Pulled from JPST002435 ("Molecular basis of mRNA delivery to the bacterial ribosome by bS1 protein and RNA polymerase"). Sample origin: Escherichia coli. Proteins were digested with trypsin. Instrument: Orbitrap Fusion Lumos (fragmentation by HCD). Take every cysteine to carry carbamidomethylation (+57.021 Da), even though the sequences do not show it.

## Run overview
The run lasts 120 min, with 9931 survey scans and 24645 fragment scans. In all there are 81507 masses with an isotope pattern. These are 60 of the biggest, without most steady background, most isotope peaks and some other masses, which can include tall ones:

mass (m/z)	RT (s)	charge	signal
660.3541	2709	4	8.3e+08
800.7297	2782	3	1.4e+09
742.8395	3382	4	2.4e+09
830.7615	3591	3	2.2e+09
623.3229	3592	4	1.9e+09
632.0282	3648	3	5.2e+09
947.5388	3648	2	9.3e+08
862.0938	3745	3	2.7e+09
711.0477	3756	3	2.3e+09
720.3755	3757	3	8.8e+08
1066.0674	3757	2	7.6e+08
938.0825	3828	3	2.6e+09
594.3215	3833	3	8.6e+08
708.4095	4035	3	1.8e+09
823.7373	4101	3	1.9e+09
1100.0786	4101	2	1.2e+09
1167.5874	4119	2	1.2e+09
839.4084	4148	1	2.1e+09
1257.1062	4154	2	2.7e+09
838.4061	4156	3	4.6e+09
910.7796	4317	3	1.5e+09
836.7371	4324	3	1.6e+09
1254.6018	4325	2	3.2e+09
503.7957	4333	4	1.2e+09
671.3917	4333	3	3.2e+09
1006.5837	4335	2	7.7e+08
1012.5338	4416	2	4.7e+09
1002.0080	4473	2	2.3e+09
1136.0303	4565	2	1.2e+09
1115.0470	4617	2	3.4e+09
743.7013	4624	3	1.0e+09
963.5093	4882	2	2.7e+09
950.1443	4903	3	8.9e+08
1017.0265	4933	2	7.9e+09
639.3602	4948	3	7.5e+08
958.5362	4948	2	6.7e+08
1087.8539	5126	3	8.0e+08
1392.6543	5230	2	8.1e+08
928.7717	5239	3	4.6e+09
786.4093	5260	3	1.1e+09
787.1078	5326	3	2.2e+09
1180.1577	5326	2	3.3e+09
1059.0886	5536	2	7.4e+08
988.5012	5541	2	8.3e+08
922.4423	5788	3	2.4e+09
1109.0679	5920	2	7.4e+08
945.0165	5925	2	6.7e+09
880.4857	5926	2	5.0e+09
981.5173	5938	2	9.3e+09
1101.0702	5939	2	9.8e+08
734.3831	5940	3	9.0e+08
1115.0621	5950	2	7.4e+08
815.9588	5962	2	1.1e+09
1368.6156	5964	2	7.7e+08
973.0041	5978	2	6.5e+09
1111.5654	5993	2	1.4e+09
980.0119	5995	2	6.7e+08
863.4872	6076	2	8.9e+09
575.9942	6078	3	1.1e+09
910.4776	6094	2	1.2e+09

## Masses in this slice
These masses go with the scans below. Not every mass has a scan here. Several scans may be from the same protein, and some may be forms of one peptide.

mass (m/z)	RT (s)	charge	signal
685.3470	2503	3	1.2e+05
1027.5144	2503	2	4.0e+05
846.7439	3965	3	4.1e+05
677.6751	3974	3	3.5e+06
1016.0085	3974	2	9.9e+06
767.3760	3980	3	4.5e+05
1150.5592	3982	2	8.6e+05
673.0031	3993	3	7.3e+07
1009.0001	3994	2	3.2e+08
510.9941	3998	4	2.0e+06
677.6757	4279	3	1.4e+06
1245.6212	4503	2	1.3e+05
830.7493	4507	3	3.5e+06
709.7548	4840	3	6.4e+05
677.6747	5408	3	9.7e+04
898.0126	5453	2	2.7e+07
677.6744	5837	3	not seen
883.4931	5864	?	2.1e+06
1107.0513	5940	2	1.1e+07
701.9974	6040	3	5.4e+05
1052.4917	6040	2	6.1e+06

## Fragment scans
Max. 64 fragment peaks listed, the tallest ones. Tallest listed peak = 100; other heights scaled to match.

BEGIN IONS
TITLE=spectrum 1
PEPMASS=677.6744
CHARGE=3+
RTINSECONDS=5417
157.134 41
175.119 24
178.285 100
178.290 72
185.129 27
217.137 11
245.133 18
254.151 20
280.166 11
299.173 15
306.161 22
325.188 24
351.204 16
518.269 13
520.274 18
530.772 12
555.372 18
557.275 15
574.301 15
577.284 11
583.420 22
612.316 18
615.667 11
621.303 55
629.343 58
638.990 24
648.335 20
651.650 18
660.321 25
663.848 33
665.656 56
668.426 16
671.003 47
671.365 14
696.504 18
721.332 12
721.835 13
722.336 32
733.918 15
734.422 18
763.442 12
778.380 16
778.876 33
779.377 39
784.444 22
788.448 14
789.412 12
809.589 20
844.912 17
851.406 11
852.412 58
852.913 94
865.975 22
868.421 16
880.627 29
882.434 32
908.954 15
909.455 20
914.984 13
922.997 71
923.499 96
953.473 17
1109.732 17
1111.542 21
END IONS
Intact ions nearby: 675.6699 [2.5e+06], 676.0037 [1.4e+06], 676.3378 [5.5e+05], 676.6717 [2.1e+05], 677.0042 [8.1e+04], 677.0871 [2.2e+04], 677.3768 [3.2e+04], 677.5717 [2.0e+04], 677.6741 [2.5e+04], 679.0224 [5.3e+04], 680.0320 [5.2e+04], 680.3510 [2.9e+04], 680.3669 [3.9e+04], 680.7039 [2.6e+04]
Peak labels:
y1	175.12
b3-H2O	254.15
b4-H2O	325.19
y4	520.27
y5	648.34
b7	660.32
y6-NH3	778.38
y15++	844.91
y7	882.43
y8	953.47
y10	1111.54
Possible sequences:
* ASLATESFISAASFQE(me)TTR (confidence 35%)
From: DNA-directed RNA polymerase subunit beta' (rpoC, P0A8T8), if the peptide is right

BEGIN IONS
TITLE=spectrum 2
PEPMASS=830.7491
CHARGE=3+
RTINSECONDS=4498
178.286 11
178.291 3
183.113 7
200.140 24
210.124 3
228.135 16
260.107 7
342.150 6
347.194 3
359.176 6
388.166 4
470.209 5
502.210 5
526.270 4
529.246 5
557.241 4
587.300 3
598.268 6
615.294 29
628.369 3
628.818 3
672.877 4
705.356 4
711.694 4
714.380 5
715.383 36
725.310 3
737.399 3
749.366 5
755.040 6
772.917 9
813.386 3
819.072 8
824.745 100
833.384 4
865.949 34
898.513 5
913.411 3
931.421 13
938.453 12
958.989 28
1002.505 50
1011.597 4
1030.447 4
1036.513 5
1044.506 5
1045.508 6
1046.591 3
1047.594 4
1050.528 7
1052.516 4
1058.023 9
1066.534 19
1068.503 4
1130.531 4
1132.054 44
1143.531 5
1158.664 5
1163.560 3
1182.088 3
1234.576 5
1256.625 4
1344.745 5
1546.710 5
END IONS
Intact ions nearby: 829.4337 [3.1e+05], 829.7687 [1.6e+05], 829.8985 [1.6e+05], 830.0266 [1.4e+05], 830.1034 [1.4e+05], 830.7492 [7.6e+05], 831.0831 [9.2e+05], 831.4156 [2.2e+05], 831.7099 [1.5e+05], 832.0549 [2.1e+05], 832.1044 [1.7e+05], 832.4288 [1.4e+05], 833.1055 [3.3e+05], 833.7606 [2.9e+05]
Peak labels:
a2	200.14
b2-H2O	210.12
b2	228.14
internal MQ	260.11
b3-NH3	342.15
y3	347.19
b3	359.18
b4-NH3	470.21
b5-NH3	557.24
y6	628.37
y11++	672.88
y12++	737.40
y19+++	755.04
y13++	772.92
p-H2O+++	824.75
y15++	865.95
y8	898.51
y16++	958.99
y17++	1002.51
y9	1011.60
y18-NH3++	1058.02
y18++	1066.53
y19++	1132.05
y10	1158.66
b20-H2O++	1163.56
y11	1344.75
Possible sequences:
* QVMQSWADAEWFLNRPALAEK (confidence 99%)
From: Aconitate hydratase B (acnB, P36683)

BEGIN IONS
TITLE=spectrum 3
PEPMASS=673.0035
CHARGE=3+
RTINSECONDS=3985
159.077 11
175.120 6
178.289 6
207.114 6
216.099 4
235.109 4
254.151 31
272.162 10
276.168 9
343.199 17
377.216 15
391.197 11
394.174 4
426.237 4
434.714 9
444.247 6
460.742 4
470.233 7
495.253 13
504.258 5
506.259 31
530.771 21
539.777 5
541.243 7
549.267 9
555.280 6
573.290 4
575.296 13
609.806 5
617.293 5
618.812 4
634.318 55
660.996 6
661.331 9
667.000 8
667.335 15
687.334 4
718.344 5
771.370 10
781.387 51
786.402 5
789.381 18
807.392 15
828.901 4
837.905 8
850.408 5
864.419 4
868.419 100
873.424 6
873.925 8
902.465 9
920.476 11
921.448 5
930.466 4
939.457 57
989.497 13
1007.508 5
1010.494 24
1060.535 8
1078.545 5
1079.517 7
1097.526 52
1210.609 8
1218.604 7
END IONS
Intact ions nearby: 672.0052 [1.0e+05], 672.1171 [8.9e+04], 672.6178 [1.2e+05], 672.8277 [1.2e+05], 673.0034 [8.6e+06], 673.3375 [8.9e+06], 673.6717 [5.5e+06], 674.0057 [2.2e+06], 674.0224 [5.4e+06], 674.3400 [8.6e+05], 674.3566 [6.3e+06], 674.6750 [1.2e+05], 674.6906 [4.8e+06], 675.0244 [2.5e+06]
Peak labels:
b2	159.08
y1	175.12
internal SF-CO	207.11
internal SF	235.11
b3-H2O	254.15
b3	272.16
y2	276.17
b4	343.20
y3	377.22
y6++	391.20
b5-H2O	426.24
y7++	434.71
b5	444.25
y8++	470.23
y4	506.26
y10++	549.27
b6-H2O	555.28
b6	573.29
y5-NH3	617.29
y5	634.32
p-H2O+++	667.00
p-NH3+++	667.34
y6	781.39
b8-H2O	789.38
b8	807.39
y15-H2O++	828.90
y15++	837.91
y7-H2O	850.41
y16-H2O++	864.42
y7	868.42
y16++	873.42
y16++ M+1	873.93
b9-H2O	902.47
b9	920.48
y8-H2O	921.45
y8	939.46
b10-H2O	989.50
b10	1007.51
y9	1010.49
b11-H2O	1060.54
b11	1078.55
y10-H2O	1079.52
y10	1097.53
y11	1210.61
b13-H2O	1218.60
Possible sequences:
* ASLATESFISAASFQETTR (confidence 99%)
From: DNA-directed RNA polymerase subunit beta' (rpoC, P0A8T8)

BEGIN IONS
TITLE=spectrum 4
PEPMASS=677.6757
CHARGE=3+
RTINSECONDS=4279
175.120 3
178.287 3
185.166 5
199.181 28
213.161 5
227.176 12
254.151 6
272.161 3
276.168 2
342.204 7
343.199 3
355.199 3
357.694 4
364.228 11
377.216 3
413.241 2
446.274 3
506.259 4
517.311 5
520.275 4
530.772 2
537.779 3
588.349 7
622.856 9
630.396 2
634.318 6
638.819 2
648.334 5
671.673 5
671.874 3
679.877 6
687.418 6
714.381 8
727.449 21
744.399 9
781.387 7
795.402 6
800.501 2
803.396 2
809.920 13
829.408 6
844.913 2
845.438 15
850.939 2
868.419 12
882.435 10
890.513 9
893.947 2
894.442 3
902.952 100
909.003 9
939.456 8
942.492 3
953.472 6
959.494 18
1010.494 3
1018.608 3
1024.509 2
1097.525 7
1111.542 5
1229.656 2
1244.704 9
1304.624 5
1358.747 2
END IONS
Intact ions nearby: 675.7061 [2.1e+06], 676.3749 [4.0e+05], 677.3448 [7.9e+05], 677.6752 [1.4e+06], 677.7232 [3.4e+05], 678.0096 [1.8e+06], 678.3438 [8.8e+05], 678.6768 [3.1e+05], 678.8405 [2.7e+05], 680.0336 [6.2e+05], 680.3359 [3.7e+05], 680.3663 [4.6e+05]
Compared with scan 3, the neutral mass is about 14.02 Da heavier. Recurring here: scan 3's y3, y4, y5, y6, y7, y8, y9 and y10. Moved by the same mass, divided by the ion's charge: that scan's y15++ to 844.91.
Peak labels:
y1	175.12
b3-H2O	254.15
b3	272.16
y2	276.17
b4	343.20
y3	377.22
y4	506.26
y5	634.32
p-H2O+++	671.67
y6	781.39
b8-H2O	803.40
y15++	844.91
y7	868.42
y8	939.46
y9	1010.49
y10	1097.53
Possible sequences:
* ASLATE(me)SFISAASFQETTR (confidence 80%)
From: DNA-directed RNA polymerase subunit beta' (rpoC, P0A8T8), if the peptide is right

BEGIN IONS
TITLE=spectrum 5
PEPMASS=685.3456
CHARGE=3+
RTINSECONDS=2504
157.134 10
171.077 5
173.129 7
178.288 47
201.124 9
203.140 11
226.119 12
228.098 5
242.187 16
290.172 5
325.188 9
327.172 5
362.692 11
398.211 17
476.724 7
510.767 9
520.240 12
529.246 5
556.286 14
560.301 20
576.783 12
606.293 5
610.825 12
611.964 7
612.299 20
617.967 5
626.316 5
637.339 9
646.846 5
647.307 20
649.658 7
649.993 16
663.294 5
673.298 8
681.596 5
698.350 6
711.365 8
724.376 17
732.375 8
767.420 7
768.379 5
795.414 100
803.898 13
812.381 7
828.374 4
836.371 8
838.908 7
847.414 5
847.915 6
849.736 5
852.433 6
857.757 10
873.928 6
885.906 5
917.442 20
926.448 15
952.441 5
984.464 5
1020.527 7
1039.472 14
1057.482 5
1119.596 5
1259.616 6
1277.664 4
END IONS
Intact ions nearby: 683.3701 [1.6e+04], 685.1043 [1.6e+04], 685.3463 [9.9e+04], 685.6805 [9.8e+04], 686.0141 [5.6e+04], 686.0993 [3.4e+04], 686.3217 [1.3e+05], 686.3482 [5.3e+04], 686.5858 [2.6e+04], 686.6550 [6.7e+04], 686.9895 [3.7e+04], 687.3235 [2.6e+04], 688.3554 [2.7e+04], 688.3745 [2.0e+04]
Peak labels:
internal VT-CO	173.13
internal VT	201.12
y2	203.14
internal PQ	226.12
y3	290.17
internal PQV	325.19
b7++	327.17
b8++	362.69
b9++	398.21
b11++	510.77
b6	556.29
b12++	560.30
b13++	610.83
internal PQVTAE	626.32
b14-H2O++	637.34
b8	724.38
a9	767.42
b16++	768.38
b9	795.41
b17++	803.90
b18-NH3++	838.91
b18++	847.41
b18++ M+1	847.92
b19-H2O++	873.93
b20-H2O++	917.44
b20++	926.45
b11	1020.53
b12	1119.60
y13	1259.62
Possible sequences:
* RAAGEAPAAPQVTAEDASASLA (confidence 99%)
From: DNA-directed RNA polymerase subunit beta' (rpoC, P0A8T8)

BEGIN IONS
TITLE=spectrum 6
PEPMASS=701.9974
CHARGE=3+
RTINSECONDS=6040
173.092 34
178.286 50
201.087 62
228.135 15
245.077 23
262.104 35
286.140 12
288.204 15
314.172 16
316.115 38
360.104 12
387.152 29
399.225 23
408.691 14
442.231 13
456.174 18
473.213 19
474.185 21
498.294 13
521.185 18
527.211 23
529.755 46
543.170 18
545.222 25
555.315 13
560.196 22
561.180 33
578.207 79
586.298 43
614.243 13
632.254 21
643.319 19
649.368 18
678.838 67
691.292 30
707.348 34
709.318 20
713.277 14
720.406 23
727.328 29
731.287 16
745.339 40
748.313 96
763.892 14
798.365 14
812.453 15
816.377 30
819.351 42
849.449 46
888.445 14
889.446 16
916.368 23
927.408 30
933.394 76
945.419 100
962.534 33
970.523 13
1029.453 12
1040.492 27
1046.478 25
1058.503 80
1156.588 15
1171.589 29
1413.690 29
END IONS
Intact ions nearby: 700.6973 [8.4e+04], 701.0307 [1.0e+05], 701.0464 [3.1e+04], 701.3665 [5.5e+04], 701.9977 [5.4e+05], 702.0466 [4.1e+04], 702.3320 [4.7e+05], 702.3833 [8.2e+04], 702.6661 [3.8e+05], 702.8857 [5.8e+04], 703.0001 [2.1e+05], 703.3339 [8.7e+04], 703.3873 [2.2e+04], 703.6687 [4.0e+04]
Peak labels:
a2	173.09
b2	201.09
internal LN	228.14
y2-NH3	245.08
y2	262.10
internal LAE	314.17
b3	316.12
y3-NH3	360.10
b4	387.15
b5-H2O	456.17
b5	474.19
y5	521.19
b6-H2O	527.21
b6	545.22
y6-H2O	560.20
y6-NH3	561.18
y6	578.21
b7-H2O	614.24
b7	632.25
y7	691.29
b8-H2O	727.33
y8-NH3	731.29
b8	745.34
y8	748.31
b9-H2O	798.37
b9	816.38
y9	819.35
y10-NH3	916.37
b10-H2O	927.41
y10	933.39
b10	945.42
y11-NH3	1029.45
b11-H2O	1040.49
y11	1046.48
b11	1058.50
b12	1171.59
b15	1413.69
Possible sequences:
* AEDASASLAELLNAGLGGSDNE (confidence 99%)
From: DNA-directed RNA polymerase subunit beta' (rpoC, P0A8T8)

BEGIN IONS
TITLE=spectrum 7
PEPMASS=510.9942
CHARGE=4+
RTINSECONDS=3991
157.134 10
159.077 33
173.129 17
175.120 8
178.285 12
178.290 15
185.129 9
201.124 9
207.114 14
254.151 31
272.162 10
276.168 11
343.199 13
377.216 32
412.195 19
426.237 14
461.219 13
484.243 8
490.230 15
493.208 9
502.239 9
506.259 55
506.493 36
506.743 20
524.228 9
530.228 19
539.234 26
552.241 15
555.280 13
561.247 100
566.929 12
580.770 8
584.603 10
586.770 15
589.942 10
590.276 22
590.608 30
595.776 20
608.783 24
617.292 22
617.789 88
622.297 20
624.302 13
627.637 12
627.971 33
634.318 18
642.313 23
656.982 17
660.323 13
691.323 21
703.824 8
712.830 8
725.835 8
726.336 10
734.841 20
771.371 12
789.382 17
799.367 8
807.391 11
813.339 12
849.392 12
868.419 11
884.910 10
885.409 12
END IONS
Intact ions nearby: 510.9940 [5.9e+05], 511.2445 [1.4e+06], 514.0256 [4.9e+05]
Peak labels: nothing assigned
Possible sequences: no reliable match

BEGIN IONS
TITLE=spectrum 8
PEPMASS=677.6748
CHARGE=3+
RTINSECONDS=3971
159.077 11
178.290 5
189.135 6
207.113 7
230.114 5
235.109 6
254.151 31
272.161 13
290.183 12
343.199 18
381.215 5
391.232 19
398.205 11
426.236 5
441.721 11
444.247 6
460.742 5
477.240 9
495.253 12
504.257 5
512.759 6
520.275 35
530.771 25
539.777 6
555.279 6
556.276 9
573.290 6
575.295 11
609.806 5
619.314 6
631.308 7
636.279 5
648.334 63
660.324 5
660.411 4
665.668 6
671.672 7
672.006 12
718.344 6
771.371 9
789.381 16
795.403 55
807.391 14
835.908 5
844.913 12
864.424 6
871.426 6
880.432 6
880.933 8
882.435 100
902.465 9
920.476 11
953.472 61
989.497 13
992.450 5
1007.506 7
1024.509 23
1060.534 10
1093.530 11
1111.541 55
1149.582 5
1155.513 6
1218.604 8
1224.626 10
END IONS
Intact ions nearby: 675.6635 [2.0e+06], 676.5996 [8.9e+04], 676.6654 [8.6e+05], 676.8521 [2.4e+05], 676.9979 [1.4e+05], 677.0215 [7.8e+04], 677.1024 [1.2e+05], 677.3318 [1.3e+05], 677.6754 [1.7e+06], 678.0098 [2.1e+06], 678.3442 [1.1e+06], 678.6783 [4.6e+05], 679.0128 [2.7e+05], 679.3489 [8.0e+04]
Against scan 3, this peptide measures about 14.01 Da heavier. The peaks in common include scan 3's b2, b3, b4, b5, b6, b8, b9 and b10. Shifted by that mass: that scan's y1 to 189.14, y2 to 290.18, y3 to 391.23, y4 to 520.28, y5 to 648.33.
Peak labels:
b2	159.08
y1	189.14
internal SF-CO	207.11
internal SAA	230.11
internal SF	235.11
b3-H2O	254.15
b3	272.16
y2	290.18
b4	343.20
y3	391.23
y6++	398.21
b5-H2O	426.24
y7++	441.72
b5	444.25
y8++	477.24
y9++	512.76
y4	520.28
b6-H2O	555.28
y10++	556.28
b6	573.29
y5-NH3	631.31
y5	648.33
b7	660.32
p-H2O+++	671.67
p-NH3+++	672.01
b8-H2O	789.38
y6	795.40
b8	807.39
y15-H2O++	835.91
y15++	844.91
y7-H2O	864.42
y16-H2O++	871.43
y16++	880.43
y16++ M+1	880.93
y7	882.44
b9-H2O	902.47
b9	920.48
y8	953.47
b10-H2O	989.50
b10	1007.51
y9	1024.51
b11-H2O	1060.53
y10-H2O	1093.53
y10	1111.54
b12	1149.58
b13-H2O	1218.60
y11	1224.63
Possible sequences:
* ASLATESFISAASFQETTR(me) (confidence 90%)
From: DNA-directed RNA polymerase subunit beta' (rpoC, P0A8T8)

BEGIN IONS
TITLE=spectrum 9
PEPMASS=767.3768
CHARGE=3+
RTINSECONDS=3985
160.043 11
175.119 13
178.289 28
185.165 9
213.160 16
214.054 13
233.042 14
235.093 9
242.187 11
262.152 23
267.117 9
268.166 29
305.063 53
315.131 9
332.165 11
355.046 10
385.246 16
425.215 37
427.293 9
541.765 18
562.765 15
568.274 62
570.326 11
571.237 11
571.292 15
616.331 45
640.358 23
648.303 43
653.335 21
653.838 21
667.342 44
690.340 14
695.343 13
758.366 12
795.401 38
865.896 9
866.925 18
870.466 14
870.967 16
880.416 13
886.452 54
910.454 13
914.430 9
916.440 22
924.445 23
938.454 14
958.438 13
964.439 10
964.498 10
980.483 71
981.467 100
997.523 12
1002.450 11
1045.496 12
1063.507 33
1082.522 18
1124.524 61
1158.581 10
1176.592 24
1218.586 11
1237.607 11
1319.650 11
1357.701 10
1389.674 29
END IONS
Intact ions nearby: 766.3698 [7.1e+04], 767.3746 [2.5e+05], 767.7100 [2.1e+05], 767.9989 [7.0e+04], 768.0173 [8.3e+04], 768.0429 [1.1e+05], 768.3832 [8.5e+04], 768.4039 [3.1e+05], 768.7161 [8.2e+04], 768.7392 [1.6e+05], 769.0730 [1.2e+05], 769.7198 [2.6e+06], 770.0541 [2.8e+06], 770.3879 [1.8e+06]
Peak labels:
y1	175.12
internal IV-CO	185.17
internal IV	213.16
y2	262.15
b3-H2O	268.17
internal GEQ	315.13
b4	385.25
y3	425.22
y9++	562.77
y4	568.27
b6	570.33
y5	667.34
y6	795.40
y15++	865.90
b10	916.44
y7	924.45
y17++	958.44
y8-NH3	964.44
y8	981.47
b11-H2O	1045.50
b11	1063.51
y9	1124.52
b12-H2O	1158.58
b12	1176.59
y10	1237.61
b13	1319.65
Possible sequences:
* ATIVNAGSSDFLE(me)GEQVE(me)YSR (confidence 90%)
From: DNA-directed RNA polymerase subunit beta' (rpoC, P0A8T8)

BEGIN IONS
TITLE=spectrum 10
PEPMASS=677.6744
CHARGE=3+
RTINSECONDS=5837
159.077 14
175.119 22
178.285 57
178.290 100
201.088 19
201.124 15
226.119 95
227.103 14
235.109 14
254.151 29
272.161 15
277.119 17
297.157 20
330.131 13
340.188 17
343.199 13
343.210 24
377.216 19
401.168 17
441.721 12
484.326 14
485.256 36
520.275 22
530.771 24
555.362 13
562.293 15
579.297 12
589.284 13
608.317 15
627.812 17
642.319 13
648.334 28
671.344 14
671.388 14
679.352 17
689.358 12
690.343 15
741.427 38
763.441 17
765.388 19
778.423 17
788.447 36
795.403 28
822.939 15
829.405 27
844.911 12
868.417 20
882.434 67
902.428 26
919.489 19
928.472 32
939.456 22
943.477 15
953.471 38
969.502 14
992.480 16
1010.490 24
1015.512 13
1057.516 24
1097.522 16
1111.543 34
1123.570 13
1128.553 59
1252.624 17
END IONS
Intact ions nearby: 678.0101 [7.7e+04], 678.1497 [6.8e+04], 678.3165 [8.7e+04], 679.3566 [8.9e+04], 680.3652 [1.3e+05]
Same precursor as scan 8, but 31 min later. A modification may sit on another residue here, which would move the fragments between the two sites. Recurring here: that scan's y4, y5, y6, y7, y7++, y8, y10 and y15++.
Peak labels:
b2	159.08
y1	175.12
b3-H2O	254.15
b3	272.16
b4	343.20
y3	377.22
y7++	441.72
y4	520.28
y5	648.33
y6	795.40
y15++	844.91
y7	882.43
y8	953.47
y10	1111.54
Possible sequences:
* ASLATESFISAASFQE(me)TTR (confidence 90%)
From: DNA-directed RNA polymerase subunit beta' (rpoC, P0A8T8)

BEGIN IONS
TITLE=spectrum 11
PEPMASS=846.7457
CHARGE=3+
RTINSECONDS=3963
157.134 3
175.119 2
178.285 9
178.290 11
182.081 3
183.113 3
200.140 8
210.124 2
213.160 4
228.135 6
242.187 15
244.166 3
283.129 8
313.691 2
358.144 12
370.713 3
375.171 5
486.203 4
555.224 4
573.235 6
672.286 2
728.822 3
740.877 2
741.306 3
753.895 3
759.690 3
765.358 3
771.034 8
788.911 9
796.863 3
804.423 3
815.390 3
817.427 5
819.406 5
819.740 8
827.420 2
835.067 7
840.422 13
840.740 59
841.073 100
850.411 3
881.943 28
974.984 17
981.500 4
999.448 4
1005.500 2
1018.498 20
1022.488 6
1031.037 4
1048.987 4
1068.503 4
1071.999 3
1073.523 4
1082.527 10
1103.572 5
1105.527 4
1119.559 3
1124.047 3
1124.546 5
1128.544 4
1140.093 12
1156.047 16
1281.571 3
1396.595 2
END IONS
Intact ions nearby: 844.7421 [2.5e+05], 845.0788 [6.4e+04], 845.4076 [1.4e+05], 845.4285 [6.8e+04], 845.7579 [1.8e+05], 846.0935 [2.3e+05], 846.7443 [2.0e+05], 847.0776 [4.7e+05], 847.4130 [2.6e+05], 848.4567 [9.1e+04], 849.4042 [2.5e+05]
Peak labels:
a2	200.14
b2-H2O	210.12
b2	228.14
b3-NH3	358.14
b3	375.17
b4-NH3	486.20
b5-NH3	573.24
y19+++	771.03
y13++	788.91
p-H2O+++	840.74
p-NH3+++	841.07
y15++	881.94
y16++	974.98
y17++	1018.50
y18-H2O++	1073.52
y18++	1082.53
y19-CH4SO++	1124.05
y19-CH4SO++ M+1	1124.55
y19++	1156.05
Possible sequences:
* QVM(ox)QSWADAEW(diox)FLNRPALAEK (confidence 30%)
From: Aconitate hydratase B (acnB, P36683), if the peptide is right

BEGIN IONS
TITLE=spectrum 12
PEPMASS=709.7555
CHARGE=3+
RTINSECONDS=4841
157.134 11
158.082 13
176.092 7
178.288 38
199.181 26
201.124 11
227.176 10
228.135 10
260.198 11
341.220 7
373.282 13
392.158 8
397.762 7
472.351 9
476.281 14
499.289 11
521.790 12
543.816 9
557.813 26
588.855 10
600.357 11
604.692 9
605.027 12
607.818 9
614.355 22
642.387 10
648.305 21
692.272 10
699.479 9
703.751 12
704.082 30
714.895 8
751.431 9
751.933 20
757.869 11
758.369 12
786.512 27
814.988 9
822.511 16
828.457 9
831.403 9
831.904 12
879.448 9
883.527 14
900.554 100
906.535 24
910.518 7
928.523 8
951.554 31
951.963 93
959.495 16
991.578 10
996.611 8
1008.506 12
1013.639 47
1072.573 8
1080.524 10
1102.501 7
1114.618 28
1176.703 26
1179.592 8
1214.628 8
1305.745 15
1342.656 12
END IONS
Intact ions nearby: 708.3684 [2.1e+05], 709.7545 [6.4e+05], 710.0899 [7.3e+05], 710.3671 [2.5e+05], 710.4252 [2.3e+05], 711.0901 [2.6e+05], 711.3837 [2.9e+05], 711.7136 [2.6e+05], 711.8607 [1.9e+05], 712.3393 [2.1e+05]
Peak labels:
internal II-CO	199.18
internal II	227.18
b2	228.14
y2	260.20
y3	373.28
y4	472.35
b8++	476.28
b4	499.29
b9++	557.81
y10++	588.86
b10++	614.36
y6	699.48
p-H2O+++	703.75
p-NH3+++	704.08
b12++	714.90
y7	786.51
y14++	814.99
b7	822.51
b14++	828.46
y8-NH3	883.53
y8	900.55
b8	951.55
y9-NH3	996.61
y9	1013.64
b9	1114.62
y10	1176.70
y11	1305.75
Possible sequences:
* LNKE(me)PIIEYLNSNIVLLK (confidence 80%)
* LNK(me)EPIIEYLNSNIVLLK (confidence 10%)
From: Aconitate hydratase B (acnB, P36683)

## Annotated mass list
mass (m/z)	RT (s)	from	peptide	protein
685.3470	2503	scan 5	RAAGEAPAAPQVTAEDASASLA	rpoC
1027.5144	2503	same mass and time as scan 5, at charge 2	RAAGEAPAAPQVTAEDASASLA	rpoC
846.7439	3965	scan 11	QVM(ox)QSWADAEW(diox)FLNRPALAEK (only a guess)	acnB, if the peptide is right
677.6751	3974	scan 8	ASLATESFISAASFQETTR(me)	rpoC
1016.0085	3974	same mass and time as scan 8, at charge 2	ASLATESFISAASFQETTR(me)	rpoC
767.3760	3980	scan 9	ATIVNAGSSDFLE(me)GEQVE(me)YSR	rpoC
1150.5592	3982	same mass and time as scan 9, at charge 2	ATIVNAGSSDFLE(me)GEQVE(me)YSR	rpoC
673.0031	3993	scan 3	ASLATESFISAASFQETTR	rpoC
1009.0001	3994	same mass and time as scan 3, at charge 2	ASLATESFISAASFQETTR	rpoC
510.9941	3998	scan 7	unknown	-
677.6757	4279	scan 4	ASLATE(me)SFISAASFQETTR (uncertain)	rpoC, if the peptide is right
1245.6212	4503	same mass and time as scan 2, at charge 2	QVMQSWADAEWFLNRPALAEK	acnB
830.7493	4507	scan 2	QVMQSWADAEWFLNRPALAEK	acnB
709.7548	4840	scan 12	LNKE(me)PIIEYLNSNIVLLK (site uncertain)	acnB
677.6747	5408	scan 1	ASLATESFISAASFQE(me)TTR (only a guess)	rpoC, if the peptide is right
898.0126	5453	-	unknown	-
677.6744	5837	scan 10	ASLATESFISAASFQE(me)TTR	rpoC
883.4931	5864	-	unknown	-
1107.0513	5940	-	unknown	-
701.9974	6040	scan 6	AEDASASLAELLNAGLGGSDNE	rpoC
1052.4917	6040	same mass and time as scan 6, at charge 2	AEDASASLAELLNAGLGGSDNE	rpoC

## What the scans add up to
- Scans 2 and 12: 2 peptides of Aconitate hydratase B (acnB, P36683). These scans cover residues 145-165 and 611-628 of its 865 residues. Scan 11 may belong here too.
- Scans 3, 5, 6, 8, 9 and 10: 4 peptides of DNA-directed RNA polymerase subunit beta' (rpoC, P0A8T8). These scans cover residues 1264-1284, 1312-1330 and 1373-1407 of its 1407 residues. Scans 1 and 4 may belong here too.